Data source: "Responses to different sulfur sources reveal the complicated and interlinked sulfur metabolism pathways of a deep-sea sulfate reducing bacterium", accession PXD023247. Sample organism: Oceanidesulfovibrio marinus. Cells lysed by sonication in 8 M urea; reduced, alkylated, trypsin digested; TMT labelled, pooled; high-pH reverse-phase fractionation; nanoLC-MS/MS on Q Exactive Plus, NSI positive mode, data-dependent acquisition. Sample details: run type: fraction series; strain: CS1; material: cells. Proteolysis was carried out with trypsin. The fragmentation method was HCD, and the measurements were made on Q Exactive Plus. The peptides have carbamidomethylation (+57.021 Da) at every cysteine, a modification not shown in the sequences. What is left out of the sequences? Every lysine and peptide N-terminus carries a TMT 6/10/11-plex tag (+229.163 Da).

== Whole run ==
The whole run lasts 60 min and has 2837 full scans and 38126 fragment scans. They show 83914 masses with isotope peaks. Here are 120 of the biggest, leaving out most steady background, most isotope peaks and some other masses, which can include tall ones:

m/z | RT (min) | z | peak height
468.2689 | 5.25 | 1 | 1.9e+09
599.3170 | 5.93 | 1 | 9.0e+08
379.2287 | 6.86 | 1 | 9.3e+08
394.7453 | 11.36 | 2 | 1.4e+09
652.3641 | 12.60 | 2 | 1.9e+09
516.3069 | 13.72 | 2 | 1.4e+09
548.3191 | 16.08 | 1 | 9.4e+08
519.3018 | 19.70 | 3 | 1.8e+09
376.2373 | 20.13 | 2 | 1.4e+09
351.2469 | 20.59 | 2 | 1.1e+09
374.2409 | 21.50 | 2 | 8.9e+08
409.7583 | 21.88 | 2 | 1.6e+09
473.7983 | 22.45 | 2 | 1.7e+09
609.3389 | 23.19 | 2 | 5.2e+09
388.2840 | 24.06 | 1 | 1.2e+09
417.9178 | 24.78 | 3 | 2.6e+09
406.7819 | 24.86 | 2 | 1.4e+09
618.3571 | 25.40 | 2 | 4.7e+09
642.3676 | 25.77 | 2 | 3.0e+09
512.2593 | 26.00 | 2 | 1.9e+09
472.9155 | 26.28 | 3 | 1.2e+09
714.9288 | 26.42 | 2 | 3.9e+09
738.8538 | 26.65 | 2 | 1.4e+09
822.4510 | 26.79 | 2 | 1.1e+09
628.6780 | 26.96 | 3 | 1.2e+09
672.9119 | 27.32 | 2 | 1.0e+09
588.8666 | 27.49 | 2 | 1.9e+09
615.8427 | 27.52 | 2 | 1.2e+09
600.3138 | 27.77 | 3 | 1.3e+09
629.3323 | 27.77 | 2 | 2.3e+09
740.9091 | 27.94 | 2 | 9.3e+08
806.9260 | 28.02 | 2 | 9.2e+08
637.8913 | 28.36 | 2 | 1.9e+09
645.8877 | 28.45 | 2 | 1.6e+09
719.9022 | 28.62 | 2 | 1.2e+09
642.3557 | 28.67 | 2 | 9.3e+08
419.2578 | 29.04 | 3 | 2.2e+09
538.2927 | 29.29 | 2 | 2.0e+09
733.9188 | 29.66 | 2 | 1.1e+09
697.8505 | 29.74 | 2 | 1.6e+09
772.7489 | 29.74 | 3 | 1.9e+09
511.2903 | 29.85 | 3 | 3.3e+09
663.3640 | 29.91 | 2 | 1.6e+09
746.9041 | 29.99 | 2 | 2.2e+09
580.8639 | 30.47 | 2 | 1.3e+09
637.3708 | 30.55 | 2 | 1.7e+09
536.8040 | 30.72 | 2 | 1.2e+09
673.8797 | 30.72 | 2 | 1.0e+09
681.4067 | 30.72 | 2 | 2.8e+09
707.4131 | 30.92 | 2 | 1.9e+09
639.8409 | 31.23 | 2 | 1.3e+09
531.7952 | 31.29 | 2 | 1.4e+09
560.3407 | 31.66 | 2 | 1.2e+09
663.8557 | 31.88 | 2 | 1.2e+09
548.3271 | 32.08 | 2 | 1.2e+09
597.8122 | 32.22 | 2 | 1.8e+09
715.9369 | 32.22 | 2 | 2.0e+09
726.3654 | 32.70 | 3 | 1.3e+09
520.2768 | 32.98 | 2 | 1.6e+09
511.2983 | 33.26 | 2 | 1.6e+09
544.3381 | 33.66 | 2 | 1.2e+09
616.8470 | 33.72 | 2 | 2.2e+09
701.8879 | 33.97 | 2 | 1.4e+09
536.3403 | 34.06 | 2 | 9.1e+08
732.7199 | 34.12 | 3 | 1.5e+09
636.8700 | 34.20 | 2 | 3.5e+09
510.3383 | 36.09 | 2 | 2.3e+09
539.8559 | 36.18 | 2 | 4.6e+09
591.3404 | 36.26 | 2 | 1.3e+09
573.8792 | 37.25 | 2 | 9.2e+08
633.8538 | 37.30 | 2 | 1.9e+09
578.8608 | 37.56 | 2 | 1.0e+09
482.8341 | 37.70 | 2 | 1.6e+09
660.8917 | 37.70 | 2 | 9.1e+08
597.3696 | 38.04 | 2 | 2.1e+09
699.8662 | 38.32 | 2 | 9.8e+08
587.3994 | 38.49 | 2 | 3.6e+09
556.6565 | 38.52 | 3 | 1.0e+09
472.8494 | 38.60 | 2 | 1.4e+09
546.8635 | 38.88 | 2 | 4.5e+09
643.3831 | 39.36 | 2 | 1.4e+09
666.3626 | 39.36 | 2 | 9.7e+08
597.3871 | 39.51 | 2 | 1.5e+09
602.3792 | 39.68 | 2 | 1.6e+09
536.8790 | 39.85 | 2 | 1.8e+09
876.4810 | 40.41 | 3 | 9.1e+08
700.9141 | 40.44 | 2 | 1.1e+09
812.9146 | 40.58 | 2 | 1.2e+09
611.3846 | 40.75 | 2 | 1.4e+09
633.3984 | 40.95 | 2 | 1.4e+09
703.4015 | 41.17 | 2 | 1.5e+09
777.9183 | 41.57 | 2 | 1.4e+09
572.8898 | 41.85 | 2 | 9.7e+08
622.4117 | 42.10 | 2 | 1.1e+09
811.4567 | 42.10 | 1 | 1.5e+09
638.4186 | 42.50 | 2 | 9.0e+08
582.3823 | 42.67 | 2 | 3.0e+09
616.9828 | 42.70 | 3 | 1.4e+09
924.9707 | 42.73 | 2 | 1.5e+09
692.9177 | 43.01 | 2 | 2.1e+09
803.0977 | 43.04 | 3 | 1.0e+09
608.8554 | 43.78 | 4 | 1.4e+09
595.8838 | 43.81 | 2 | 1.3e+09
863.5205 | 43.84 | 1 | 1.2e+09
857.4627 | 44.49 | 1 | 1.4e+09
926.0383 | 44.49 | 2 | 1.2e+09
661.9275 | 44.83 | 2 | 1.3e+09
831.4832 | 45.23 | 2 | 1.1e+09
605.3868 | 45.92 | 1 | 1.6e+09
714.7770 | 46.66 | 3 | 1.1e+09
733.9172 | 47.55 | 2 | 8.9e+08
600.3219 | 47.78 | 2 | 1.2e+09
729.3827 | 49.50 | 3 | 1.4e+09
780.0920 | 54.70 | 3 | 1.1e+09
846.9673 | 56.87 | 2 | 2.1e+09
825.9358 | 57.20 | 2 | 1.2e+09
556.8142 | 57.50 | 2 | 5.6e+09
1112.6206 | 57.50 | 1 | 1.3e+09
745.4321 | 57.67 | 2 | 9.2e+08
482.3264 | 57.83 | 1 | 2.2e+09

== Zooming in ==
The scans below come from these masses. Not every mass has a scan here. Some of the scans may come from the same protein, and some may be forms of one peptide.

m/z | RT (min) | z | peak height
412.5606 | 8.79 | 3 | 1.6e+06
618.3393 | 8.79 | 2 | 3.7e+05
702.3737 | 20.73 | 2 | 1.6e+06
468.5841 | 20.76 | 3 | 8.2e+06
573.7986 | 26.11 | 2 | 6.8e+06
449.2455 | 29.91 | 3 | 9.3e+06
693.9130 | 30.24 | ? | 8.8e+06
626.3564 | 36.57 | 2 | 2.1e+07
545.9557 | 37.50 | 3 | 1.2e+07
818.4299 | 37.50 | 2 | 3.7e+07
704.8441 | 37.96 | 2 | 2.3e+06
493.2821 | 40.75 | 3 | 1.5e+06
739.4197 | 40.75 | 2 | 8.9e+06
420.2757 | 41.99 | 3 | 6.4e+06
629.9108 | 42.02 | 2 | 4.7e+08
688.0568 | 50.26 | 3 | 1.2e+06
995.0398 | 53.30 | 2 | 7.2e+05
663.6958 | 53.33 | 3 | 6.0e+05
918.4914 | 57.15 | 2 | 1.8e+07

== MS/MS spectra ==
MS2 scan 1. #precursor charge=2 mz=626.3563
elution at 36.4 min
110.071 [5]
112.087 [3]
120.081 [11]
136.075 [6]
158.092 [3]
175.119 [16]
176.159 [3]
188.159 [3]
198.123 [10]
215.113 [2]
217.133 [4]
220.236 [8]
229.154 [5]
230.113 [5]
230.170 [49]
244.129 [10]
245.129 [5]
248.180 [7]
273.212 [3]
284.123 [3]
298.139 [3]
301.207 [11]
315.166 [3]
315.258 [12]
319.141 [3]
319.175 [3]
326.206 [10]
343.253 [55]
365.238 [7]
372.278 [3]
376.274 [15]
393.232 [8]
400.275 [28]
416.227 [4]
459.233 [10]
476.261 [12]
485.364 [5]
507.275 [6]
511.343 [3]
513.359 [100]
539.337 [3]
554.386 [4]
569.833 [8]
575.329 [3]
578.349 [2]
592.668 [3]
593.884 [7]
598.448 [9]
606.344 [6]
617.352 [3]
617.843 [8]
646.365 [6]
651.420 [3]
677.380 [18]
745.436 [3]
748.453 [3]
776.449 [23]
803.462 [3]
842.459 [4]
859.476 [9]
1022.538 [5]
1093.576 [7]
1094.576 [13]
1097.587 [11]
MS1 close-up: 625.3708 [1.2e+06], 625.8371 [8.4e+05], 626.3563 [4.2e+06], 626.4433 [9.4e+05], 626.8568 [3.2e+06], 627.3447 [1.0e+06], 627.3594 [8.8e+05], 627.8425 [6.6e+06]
Explained peaks: 230.170: whole tag, 776.449: b5, 677.380: b4, 175.119: y1, 476.261: y4, 120.081: imm. F, 459.233: y4-NH3, 859.476: y8, 617.843: parent-NH3++, 393.232: b1, 365.238: a1, 646.365: y6, 606.344: b3, 507.275: b2, 136.075: imm. Y, 617.352: parent-H2O++, 112.087: imm. R-NH3, 158.092: y1-NH3, 745.436: y7, 575.329: y5, 748.453: a5, 578.349: a3, 215.113: y2-NH3
Putative peptide: YNVAVPFGR [near certain, 99%]
Source protein: DegT/DnrJ/EryC1/StrS family aminotransferase (E8L03_14870, A0ABX6NJ23)

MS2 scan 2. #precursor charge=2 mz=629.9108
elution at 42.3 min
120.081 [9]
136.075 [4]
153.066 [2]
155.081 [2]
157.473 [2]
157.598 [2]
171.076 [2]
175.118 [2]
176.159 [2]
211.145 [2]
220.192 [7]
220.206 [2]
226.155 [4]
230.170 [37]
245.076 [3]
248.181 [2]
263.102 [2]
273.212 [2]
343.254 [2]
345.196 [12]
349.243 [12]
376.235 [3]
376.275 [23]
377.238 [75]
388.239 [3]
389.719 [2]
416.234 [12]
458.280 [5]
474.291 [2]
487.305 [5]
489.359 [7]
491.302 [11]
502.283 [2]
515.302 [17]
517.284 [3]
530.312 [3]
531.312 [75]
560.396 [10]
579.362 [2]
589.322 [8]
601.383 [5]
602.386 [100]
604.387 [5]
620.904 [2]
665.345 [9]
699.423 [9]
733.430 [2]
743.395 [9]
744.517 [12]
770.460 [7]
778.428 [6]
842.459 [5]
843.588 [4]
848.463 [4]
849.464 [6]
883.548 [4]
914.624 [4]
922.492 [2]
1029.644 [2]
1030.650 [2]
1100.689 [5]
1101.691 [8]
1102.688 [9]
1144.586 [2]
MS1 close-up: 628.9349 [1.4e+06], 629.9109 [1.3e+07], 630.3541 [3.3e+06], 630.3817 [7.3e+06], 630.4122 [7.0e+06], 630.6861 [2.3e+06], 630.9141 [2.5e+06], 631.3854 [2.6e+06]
Explained peaks: 230.170: whole tag, 376.275: y1, 515.302: b3, 744.517: y5, 345.196: b1, 416.234: b2, 560.396: y3, 699.423: b5, 489.359: y2, 770.460: b6, 487.305: a3, 914.624: y7, 843.588: y6, 883.548: b7, 388.239: a2, 620.904: parent-H2O++
Putative peptide: DAVLAALK [near certain, 99%]
Source protein: Aminotransferase (DQK91_06245, A0A6P1ZI72)

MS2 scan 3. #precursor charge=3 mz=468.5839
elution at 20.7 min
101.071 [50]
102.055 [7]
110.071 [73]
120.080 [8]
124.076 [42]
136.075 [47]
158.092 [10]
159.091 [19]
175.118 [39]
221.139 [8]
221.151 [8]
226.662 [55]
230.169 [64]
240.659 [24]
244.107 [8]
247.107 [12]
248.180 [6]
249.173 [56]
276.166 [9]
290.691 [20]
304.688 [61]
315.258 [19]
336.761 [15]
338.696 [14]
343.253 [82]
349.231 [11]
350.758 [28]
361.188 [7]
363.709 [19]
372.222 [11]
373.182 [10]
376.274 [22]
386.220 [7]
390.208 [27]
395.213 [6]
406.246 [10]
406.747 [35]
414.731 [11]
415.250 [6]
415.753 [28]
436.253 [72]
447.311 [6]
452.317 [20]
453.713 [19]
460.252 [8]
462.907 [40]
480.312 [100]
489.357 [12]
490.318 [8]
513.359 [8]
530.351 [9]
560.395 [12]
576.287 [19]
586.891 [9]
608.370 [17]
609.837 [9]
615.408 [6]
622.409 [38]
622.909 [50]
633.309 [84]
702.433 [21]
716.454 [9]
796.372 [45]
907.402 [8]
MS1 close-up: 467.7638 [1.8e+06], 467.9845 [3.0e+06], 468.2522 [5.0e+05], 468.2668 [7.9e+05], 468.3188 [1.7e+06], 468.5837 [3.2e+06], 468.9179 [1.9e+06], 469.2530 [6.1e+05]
Explained peaks: 480.312: b2, 633.309: y5, 343.253: b1, 110.071: imm. H, 230.169: whole tag, 304.688: b3++, 101.071: imm. Q, 136.075: imm. Y, 796.372: y6, 462.907: parent-NH3+++, 175.118: y1, 390.208: y3, 240.659: b2++, 452.317: a2, 315.258: a1, 453.713: y7-H2O++, 576.287: y4, 159.091: imm. W, 608.370: b3, 414.731: b5++, 158.092: y1-NH3, 373.182: y3-NH3, 276.166: y2, 907.402: y7-NH3, 244.107: int. GW, 386.220: b4++
Putative peptide: LHQYGWNTR [near certain, 99%]
Source protein: DegT/DnrJ/EryC1/StrS family aminotransferase (E8L03_14870, A0ABX6NJ23)

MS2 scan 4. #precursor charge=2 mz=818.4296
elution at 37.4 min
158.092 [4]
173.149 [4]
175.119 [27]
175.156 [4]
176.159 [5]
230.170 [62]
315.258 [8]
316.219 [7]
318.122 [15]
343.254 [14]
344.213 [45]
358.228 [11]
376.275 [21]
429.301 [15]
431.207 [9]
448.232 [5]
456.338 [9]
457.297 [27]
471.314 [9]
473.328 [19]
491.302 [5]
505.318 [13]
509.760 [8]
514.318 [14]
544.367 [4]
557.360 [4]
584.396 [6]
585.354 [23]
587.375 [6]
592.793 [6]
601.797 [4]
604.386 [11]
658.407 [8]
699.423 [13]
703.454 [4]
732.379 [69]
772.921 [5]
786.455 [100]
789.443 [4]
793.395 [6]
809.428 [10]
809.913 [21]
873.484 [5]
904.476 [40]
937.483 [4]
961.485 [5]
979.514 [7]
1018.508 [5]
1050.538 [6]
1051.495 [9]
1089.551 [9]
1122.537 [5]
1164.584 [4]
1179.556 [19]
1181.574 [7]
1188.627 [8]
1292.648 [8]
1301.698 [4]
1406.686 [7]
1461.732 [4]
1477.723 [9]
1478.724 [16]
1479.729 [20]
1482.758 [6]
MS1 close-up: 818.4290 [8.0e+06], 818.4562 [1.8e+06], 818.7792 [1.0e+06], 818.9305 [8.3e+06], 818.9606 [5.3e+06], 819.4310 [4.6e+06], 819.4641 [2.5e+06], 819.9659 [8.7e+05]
Explained peaks: 732.379: y7, 230.170: whole tag, 344.213: b1, 904.476: b7, 457.297: b2, 175.119: y1, 585.354: b4, 809.913: parent-NH3++, 1179.556: y12, 429.301: a2, 318.122: y2-NH3, 514.318: b3, 809.428: parent-H2O++, 1051.495: y10, 1089.551: b10, 431.207: y3-NH3, 1188.627: b11, 1292.648: y13, 316.219: a1, 961.485: b8, 1018.508: b9, 448.232: y3, 1122.537: y11, 1301.698: b12, 1461.732: b13, 789.443: b6, 158.092: y1-NH3, 557.360: a4
Putative peptide: NLGAFGDGGAVLCR [near certain, 99%]
Source protein: DegT/DnrJ/EryC1/StrS family aminotransferase (E8L03_14870, A0ABX6NJ23)
Apparently also in the isolation window: IIMGYGDNAPK [z=2] - 376.275: y1, 456.338: b2, 473.328: y2, 544.367: y3, 587.375: b3, 658.407: y4, 979.514: b7, 1050.538: y8, 1164.584: b9, 1181.574: y9

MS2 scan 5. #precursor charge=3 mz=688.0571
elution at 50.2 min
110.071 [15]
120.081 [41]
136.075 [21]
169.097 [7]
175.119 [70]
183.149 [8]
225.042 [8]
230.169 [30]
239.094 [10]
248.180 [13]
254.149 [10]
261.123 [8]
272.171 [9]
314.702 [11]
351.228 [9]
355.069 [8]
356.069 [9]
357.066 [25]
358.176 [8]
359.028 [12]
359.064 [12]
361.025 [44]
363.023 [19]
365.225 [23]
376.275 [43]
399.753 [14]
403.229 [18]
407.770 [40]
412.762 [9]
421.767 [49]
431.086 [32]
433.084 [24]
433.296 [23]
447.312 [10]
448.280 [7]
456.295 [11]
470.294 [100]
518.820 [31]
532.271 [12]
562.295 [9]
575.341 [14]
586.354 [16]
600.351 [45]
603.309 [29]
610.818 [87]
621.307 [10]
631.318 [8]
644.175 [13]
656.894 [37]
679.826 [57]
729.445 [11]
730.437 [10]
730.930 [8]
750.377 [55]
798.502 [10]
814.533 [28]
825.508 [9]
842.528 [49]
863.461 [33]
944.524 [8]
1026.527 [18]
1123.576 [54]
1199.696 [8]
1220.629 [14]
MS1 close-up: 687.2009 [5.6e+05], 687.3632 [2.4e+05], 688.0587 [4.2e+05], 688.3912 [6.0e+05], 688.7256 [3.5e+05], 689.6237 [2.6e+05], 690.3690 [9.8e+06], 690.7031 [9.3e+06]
Explained peaks: 470.294: b6++, 610.818: y10++, 175.119: y1, 750.377: y6, 1123.576: y9, 842.528: b5, 421.767: b5++, 600.351: b8++, 120.081: imm. F, 656.894: b9++, 863.461: y7, 518.820: b7++, 230.169: whole tag, 603.309: y5, 814.533: a5, 365.225: b4++, 136.075: imm. Y, 403.229: y3, 1026.527: y8, 1220.629: y10, 532.271: y4, 729.445: b4, 314.702: b3++, 825.508: b5-NH3, 562.295: y9++, 412.762: b5-H2O++, 261.123: int. PY, 1199.696: b8, 358.176: int. PPY, 944.524: b14++
Putative peptide: RIETLPPYLFAEIDR [near certain, 99%]
Source protein: Aminotransferase (DQK91_06245, A0A6P1ZI72)

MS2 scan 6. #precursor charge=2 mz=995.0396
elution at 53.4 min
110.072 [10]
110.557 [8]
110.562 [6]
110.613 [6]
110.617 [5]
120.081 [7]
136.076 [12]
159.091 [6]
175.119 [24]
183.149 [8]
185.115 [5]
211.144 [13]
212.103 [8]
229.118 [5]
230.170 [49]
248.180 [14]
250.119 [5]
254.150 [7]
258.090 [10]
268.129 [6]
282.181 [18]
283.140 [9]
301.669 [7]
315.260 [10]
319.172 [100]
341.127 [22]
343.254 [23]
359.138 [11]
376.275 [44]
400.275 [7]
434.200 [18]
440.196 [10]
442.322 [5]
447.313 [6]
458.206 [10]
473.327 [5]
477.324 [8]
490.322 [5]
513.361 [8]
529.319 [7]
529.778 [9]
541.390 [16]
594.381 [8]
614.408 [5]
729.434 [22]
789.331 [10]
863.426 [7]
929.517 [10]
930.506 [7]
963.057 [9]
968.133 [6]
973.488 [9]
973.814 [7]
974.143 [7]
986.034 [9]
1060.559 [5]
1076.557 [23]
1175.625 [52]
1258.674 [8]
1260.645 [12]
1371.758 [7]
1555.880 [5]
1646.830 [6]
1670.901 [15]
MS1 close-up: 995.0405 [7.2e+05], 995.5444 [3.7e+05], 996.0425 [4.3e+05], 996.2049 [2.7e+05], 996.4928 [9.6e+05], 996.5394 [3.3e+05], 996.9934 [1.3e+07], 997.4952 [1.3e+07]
Explained peaks: 319.172: y3, 230.170: whole tag, 175.119: y1, 343.254: b1, 729.434: b5, 434.200: y4, 1670.901: b14, 1260.645: y12, 929.517: b7, 315.260: a1, 986.034: parent-H2O++, 1258.674: b10, 513.361: b3, 400.275: b2, 1371.758: b11, 1646.830: y16, 614.408: b4, 1555.880: b13, 1060.559: y10
Putative peptide: LGLTDAEISEILAN[Deamidated]GSR [near certain, 99%]
Source protein: Amidohydrolase (DQK91_00445, A0A6P1ZPI1)

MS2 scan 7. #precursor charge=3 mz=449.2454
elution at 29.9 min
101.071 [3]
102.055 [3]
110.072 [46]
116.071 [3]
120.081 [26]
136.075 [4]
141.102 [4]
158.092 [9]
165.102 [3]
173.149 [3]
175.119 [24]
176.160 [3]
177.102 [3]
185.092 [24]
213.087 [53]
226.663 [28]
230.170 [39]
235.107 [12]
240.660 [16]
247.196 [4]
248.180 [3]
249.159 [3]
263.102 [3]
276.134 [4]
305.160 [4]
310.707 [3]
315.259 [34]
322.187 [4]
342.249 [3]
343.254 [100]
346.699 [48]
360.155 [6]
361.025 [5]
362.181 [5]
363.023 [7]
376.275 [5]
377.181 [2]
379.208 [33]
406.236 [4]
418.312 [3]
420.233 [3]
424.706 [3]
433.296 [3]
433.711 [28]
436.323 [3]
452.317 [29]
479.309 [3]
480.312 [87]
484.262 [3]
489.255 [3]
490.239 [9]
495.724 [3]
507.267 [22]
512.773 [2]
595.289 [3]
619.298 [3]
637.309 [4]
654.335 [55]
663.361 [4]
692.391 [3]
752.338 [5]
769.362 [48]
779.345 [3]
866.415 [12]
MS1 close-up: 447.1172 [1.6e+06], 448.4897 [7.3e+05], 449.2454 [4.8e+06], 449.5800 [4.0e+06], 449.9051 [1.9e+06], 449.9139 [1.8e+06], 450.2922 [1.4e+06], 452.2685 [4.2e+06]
Explained peaks: 343.254: b1, 480.312: b2, 654.335: y5, 213.087: int. PD, 769.362: y6, 346.699: b4++, 110.072: imm. H, 230.170: whole tag, 315.259: a1, 379.208: y3, 452.317: a2, 433.711: y7++, 120.081: imm. F, 175.119: y1, 185.092: int. PD-CO, 507.267: y4, 240.660: b2++, 866.415: y7, 235.107: int. DF-CO, 158.092: y1-NH3, 490.239: y4-NH3, 360.155: int. PDF, 362.181: y3-NH3, 752.338: y6-NH3, 322.187: y2, 637.309: y5-NH3, 305.160: y2-NH3, 276.134: int. FQ, 692.391: b4, 489.255: y4-H2O, 420.233: b5++, 484.262: b6++, 424.706: y7-H2O++, 263.102: int. DF, 101.071: imm. Q, 512.773: b7++
Putative peptide: IHPDFQGFR [near certain, 99%]
Source protein: Amidohydrolase (DQK91_00445, A0A6P1ZPI1)

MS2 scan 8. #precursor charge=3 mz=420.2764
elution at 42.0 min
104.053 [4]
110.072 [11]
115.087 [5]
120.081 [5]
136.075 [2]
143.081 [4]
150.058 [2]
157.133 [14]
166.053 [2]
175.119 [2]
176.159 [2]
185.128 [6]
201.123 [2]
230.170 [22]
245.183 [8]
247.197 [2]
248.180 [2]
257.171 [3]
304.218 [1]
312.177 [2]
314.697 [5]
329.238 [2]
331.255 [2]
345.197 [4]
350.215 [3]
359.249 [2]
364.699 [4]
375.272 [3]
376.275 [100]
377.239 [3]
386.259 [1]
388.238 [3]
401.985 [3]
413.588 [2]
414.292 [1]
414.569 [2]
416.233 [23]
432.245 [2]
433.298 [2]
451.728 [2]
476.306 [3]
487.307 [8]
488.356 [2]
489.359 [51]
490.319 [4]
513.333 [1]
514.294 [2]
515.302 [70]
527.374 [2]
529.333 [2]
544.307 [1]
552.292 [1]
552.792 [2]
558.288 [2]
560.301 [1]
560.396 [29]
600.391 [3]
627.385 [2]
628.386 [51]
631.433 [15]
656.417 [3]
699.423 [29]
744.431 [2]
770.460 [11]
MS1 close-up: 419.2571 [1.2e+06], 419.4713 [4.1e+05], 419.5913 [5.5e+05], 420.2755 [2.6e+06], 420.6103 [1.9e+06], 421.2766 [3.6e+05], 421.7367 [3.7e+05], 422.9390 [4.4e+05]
Same neutral mass as scan 2, in a different charge state and at about the same time. The peaks in common include that scan's b1, b2, b3, b5, b6, y1, y2 and y3.
Explained peaks: 376.275: y1, 515.302: b3, 628.386: b4, 489.359: y2, 699.423: b5, 560.396: y3, 416.233: b2, 230.170: whole tag, 631.433: y4, 157.133: int. LA-CO, 770.460: b6, 487.307: a3, 245.183: y2++, 185.128: int. LA, 115.087: int. AA-CO, 143.081: int. AA, 345.197: b1, 388.238: a2, 600.391: a4, 359.249: y1-NH3
Putative peptide: DAVLAALK [near certain, 99%]
Source protein: Aminotransferase (DQK91_06245, A0A6P1ZI72)

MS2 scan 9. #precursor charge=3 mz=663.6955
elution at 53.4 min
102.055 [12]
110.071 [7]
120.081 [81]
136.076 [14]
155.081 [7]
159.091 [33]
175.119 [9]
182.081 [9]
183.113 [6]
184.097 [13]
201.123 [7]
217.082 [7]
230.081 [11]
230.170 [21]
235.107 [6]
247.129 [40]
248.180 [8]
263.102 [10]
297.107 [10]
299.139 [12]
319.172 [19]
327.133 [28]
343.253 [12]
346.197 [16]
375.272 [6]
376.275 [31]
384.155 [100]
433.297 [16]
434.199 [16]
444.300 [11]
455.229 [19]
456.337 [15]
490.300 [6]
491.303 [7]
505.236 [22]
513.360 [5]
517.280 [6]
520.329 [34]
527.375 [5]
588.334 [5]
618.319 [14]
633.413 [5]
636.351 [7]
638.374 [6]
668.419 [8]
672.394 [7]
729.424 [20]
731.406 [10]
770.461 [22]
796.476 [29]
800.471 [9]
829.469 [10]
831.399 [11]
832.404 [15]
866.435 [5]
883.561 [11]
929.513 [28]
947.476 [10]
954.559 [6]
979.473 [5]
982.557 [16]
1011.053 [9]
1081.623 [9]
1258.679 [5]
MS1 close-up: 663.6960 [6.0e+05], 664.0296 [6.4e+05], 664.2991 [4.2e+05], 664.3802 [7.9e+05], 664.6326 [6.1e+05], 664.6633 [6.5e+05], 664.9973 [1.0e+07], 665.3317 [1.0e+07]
Same neutral mass as scan 6, in a different charge state and at about the same time. The peaks in common include that scan's b1, b3, b7, b10, y1, y3 and y4.
Explained peaks: 929.513: b7, 505.236: y5, 230.170: whole tag, 319.172: y3, 434.199: y4, 618.319: y6, 343.253: b1, 102.055: imm. E, 731.406: y7, 947.476: y9, 800.471: b6, 175.119: y1, 513.360: b3, 1258.679: b10
Putative peptide: LGLTDAEISEILAN[Deamidated]GSR [near certain, 98%]
Source protein: Amidohydrolase (DQK91_00445, A0A6P1ZPI1)

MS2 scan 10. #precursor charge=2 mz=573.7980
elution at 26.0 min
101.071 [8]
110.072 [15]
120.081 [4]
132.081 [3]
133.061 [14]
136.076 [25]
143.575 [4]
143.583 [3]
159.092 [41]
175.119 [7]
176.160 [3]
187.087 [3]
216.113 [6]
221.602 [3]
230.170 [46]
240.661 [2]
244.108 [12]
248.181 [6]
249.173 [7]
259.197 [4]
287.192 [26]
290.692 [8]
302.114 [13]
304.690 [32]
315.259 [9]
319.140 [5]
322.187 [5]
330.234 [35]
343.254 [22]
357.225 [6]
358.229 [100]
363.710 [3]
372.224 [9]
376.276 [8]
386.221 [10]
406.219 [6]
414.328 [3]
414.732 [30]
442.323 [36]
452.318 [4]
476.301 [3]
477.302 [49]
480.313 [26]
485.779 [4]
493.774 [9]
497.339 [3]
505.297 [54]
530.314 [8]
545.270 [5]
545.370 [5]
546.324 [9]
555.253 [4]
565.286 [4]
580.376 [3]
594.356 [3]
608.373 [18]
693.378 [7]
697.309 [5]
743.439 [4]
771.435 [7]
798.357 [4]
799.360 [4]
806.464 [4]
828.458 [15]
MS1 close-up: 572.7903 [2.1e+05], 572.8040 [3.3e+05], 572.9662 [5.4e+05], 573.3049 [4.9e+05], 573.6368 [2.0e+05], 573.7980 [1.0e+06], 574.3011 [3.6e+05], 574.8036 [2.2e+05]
Against scan 3, this peptide measures about 257.15 Da lighter. The peaks in common include that scan's b1, b2, b3, b4++ and b5++. Shifted by that mass: scan 3's y3 to 133.061 (y1 here), y4 to 319.140 (y2 here).
Explained peaks: 230.170: whole tag, 159.092: imm. W, 414.732: b5++, 480.313: b2, 136.076: imm. Y, 343.254: b1, 608.373: b3, 828.458: b5, 110.072: imm. H, 133.061: y1, 302.114: y2-NH3, 386.221: b4++, 315.259: a1, 101.071: imm. Q, 771.435: b4, 406.219: b5-NH3++, 319.140: y2, 565.286: parent-NH3++, 452.318: a2, 743.439: a4, 580.376: a3
Putative peptide: LHQYGWN [near certain, 98%]
Source protein: DegT/DnrJ/EryC1/StrS family aminotransferase (E8L03_14870, A0ABX6NJ23)

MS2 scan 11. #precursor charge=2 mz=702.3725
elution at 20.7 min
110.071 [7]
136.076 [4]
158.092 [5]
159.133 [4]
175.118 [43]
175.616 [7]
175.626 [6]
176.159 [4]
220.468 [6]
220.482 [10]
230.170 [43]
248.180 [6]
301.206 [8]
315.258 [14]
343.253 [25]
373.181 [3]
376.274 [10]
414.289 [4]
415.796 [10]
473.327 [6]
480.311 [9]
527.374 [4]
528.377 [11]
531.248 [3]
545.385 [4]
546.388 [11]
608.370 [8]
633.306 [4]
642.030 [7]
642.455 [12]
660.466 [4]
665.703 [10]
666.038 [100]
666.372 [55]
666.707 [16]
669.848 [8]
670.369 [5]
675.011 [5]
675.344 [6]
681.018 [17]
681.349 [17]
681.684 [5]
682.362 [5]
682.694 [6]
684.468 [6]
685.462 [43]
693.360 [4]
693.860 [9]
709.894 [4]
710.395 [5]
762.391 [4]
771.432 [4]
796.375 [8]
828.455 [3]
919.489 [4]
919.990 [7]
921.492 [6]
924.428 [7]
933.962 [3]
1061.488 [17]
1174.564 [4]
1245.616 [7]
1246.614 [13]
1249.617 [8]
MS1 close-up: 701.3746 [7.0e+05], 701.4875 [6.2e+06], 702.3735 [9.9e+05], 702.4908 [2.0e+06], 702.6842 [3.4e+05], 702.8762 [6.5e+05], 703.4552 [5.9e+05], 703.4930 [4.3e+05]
Same neutral mass as scan 3, in a different charge state and at about the same time. Recurring here: scan 3's b1, b2, b3, y1, y5 and y6.
Explained peaks: 230.170: whole tag, 175.118: y1, 343.253: b1, 1061.488: y8, 315.258: a1, 480.311: b2, 693.860: parent-NH3++, 796.375: y6, 608.370: b3, 110.071: imm. H, 924.428: y7, 158.092: y1-NH3, 633.306: y5, 693.360: parent-H2O++, 771.432: b4, 136.076: imm. Y, 531.248: y8++, 828.455: b5, 373.181: y3-NH3
Putative peptide: LHQYGWNTR [near certain, 99%]
Source protein: DegT/DnrJ/EryC1/StrS family aminotransferase (E8L03_14870, A0ABX6NJ23)

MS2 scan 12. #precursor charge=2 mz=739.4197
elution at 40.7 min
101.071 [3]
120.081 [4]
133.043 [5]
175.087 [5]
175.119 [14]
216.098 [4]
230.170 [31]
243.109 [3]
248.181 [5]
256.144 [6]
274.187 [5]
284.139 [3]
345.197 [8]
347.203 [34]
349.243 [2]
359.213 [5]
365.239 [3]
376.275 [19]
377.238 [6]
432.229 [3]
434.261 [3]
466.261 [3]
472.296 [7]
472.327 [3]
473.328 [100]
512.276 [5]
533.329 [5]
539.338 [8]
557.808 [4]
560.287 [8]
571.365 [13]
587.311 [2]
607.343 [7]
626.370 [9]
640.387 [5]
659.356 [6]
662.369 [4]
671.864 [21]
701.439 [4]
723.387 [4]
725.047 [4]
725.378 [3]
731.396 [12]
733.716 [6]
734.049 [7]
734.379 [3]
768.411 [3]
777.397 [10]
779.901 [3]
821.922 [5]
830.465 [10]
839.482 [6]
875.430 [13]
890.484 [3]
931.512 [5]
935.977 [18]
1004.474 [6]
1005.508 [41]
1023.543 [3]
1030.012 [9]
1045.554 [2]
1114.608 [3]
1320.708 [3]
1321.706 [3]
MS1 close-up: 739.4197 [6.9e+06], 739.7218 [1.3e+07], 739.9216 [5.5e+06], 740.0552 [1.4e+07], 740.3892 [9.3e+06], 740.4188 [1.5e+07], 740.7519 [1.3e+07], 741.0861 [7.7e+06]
Explained peaks: 473.328: y2, 1005.508: b7, 230.170: whole tag, 376.275: y1, 777.397: b5, 377.238: b1, 533.329: b3, 120.081: imm. F, 662.369: b4, 701.439: y4, 434.261: b2, 890.484: b6, 349.243: a1
Putative peptide: FGVEDLDPK [near certain, 99%]
Source protein: Aminotransferase (DQK91_06245, A0A6P1ZI72)

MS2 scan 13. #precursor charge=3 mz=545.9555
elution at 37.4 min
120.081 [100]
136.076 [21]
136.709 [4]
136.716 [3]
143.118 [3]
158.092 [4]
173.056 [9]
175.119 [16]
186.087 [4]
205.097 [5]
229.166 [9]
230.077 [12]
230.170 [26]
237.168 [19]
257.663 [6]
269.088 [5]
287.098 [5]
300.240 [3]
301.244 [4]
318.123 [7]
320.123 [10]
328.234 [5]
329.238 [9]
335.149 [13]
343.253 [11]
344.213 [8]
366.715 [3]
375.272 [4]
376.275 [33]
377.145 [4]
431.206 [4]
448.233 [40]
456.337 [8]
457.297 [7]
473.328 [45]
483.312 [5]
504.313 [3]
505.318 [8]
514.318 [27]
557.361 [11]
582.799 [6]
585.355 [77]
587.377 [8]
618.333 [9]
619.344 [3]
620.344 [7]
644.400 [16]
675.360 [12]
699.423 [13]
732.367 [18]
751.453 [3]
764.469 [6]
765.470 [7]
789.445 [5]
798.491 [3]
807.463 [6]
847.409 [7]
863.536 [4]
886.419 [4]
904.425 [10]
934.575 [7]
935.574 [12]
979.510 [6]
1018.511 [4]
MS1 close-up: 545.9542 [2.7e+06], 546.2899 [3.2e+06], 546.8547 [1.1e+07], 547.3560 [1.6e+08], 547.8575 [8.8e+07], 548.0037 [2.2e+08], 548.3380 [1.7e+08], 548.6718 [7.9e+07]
Same neutral mass as scan 4, in a different charge state and at about the same time. The peaks in common include that scan's b1, b2, b3, b4, b6, b9, y1 and y3.
Explained peaks: 120.081: imm. F, 585.355: b4, 448.233: y3, 514.318: b3, 230.170: whole tag, 175.119: y1, 335.149: y2, 230.077: int. GDG, 675.360: y6, 557.361: a4, 904.425: y9, 320.123: int. FGD, 618.333: y5, 173.056: int. GD, 344.213: b1, 318.123: y2-NH3, 457.297: b2, 847.409: y8, 205.097: int. FG, 789.445: b6, 287.098: int. GDGG, 377.145: int. FGDG, 886.419: y9-H2O, 431.206: y3-NH3, 186.087: int. GGA, 1018.511: b9, 158.092: y1-NH3
Putative peptide: NLGAFGDGGAVLCR [near certain, 99%]
Source protein: DegT/DnrJ/EryC1/StrS family aminotransferase (E8L03_14870, A0ABX6NJ23)
Apparently also in the isolation window: IIMGYGDNAPK [z=3] - 376.275: y1, 456.337: b2, 473.328: y2, 587.377: b3, 644.400: b4, 807.463: b5, 979.510: b7

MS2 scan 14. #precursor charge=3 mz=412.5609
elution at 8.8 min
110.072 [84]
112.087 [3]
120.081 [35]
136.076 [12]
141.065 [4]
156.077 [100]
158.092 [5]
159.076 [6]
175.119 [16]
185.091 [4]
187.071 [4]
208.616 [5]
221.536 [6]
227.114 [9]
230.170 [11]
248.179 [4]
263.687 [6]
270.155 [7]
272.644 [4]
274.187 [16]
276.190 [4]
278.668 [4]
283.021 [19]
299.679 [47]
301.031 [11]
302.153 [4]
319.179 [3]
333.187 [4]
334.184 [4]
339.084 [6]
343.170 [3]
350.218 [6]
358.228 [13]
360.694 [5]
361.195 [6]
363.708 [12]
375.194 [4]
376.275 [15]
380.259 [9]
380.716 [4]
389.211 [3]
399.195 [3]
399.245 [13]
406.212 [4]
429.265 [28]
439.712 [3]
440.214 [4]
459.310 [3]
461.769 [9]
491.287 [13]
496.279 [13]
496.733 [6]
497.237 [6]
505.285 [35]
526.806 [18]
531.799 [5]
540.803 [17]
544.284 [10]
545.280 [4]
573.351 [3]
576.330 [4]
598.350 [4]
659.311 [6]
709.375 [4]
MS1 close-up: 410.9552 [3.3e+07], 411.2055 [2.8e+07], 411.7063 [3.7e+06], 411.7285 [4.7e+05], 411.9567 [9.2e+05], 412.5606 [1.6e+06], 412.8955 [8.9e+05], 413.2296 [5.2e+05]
Explained peaks: 156.077: y1, 110.072: imm. H, 299.679: b3++, 505.285: b7++, 540.803: b8++, 496.279: b7-H2O++, 363.708: b4++, 230.170: whole tag, 461.769: b6++, 227.114: y2, 159.076: int. SA, 531.799: b8-H2O++, 598.350: b3, 440.214: int. PDQV, 185.091: int. PS, 709.375: b4-NH3, 141.065: int. SA-H2O, 112.087: imm. R-NH3
Putative peptide: RPDQVPSAH [very likely, 85%]; none of these [long shot, 15%]
Source protein: DegT/DnrJ/EryC1/StrS family aminotransferase (E8L03_14870, A0ABX6NJ23)

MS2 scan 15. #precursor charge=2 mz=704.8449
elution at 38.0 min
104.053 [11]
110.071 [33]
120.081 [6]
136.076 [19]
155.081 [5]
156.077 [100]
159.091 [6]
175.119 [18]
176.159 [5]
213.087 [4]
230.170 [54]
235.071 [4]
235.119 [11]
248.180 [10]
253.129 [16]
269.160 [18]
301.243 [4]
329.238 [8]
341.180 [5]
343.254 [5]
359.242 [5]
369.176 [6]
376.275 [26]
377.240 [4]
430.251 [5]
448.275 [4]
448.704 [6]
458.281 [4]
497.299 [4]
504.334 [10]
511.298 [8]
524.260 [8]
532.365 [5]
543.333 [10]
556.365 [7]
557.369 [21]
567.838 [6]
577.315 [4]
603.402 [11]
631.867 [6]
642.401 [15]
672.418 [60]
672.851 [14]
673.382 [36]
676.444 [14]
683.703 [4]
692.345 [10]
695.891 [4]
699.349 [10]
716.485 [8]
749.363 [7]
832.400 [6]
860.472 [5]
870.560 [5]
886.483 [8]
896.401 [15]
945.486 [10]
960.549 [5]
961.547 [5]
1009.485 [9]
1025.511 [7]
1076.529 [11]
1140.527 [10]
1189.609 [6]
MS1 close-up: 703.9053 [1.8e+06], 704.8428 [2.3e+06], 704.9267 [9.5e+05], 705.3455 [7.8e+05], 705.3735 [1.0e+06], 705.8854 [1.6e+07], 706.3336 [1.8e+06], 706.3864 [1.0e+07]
Explained peaks: 156.077: y1, 230.170: whole tag, 110.071: imm. H, 136.076: imm. Y, 253.129: y2, 235.119: y2-H2O, 104.053: imm. M, 1025.511: b7, 120.081: imm. F, 577.315: b3
Putative peptide: EFAEYVGMPH [toss-up, 40%]; none of these [toss-up, 60%]
Source protein: DegT/DnrJ/EryC1/StrS family aminotransferase (E8L03_14870, A0ABX6NJ23), if the peptide is right

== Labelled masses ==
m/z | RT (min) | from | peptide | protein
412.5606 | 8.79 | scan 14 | RPDQVPSAH | DegT/DnrJ/EryC1/StrS family aminotransferase (A0ABX6NJ23)
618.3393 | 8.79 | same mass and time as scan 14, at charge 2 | RPDQVPSAH | DegT/DnrJ/EryC1/StrS family aminotransferase (A0ABX6NJ23)
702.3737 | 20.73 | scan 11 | LHQYGWNTR | DegT/DnrJ/EryC1/StrS family aminotransferase (A0ABX6NJ23)
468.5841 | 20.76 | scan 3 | LHQYGWNTR | DegT/DnrJ/EryC1/StrS family aminotransferase (A0ABX6NJ23)
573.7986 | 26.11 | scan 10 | LHQYGWN | DegT/DnrJ/EryC1/StrS family aminotransferase (A0ABX6NJ23)
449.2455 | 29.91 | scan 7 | IHPDFQGFR | Amidohydrolase (A0A6P1ZPI1)
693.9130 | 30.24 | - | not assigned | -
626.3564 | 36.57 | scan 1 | YNVAVPFGR | DegT/DnrJ/EryC1/StrS family aminotransferase (A0ABX6NJ23)
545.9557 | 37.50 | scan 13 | NLGAFGDGGAVLCR | DegT/DnrJ/EryC1/StrS family aminotransferase (A0ABX6NJ23)
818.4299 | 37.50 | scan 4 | NLGAFGDGGAVLCR | DegT/DnrJ/EryC1/StrS family aminotransferase (A0ABX6NJ23)
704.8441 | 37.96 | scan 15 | EFAEYVGMPH (only a guess) | DegT/DnrJ/EryC1/StrS family aminotransferase (A0ABX6NJ23), if the peptide is right
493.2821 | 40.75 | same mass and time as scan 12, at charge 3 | FGVEDLDPK | Aminotransferase (A0A6P1ZI72)
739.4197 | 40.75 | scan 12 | FGVEDLDPK | Aminotransferase (A0A6P1ZI72)
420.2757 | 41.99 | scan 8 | DAVLAALK | Aminotransferase (A0A6P1ZI72)
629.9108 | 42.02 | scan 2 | DAVLAALK | Aminotransferase (A0A6P1ZI72)
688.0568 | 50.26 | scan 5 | RIETLPPYLFAEIDR | Aminotransferase (A0A6P1ZI72)
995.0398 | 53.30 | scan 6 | LGLTDAEISEILAN[Deamidated]GSR | Amidohydrolase (A0A6P1ZPI1)
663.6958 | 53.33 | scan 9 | LGLTDAEISEILAN[Deamidated]GSR | Amidohydrolase (A0A6P1ZPI1)
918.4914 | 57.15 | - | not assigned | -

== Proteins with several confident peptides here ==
- Scans 1, 3, 4, 10, 11, 13 and 14: 5 peptides of DegT/DnrJ/EryC1/StrS family aminotransferase (E8L03_14870, A0ABX6NJ23). These scans cover residues 191-204, 215-232 and 278-286 of its 369 residues. Scan 15 may belong here too.
- Scans 2, 5, 8 and 12: 3 peptides of Aminotransferase (DQK91_06245, A0A6P1ZI72). These scans cover residues 9-23, 88-96 and 307-314 of its 390 residues.
- Scans 6, 7 and 9: 2 peptides of Amidohydrolase (DQK91_00445, A0A6P1ZPI1). These scans cover residues 136-144 and 268-284 of its 315 residues.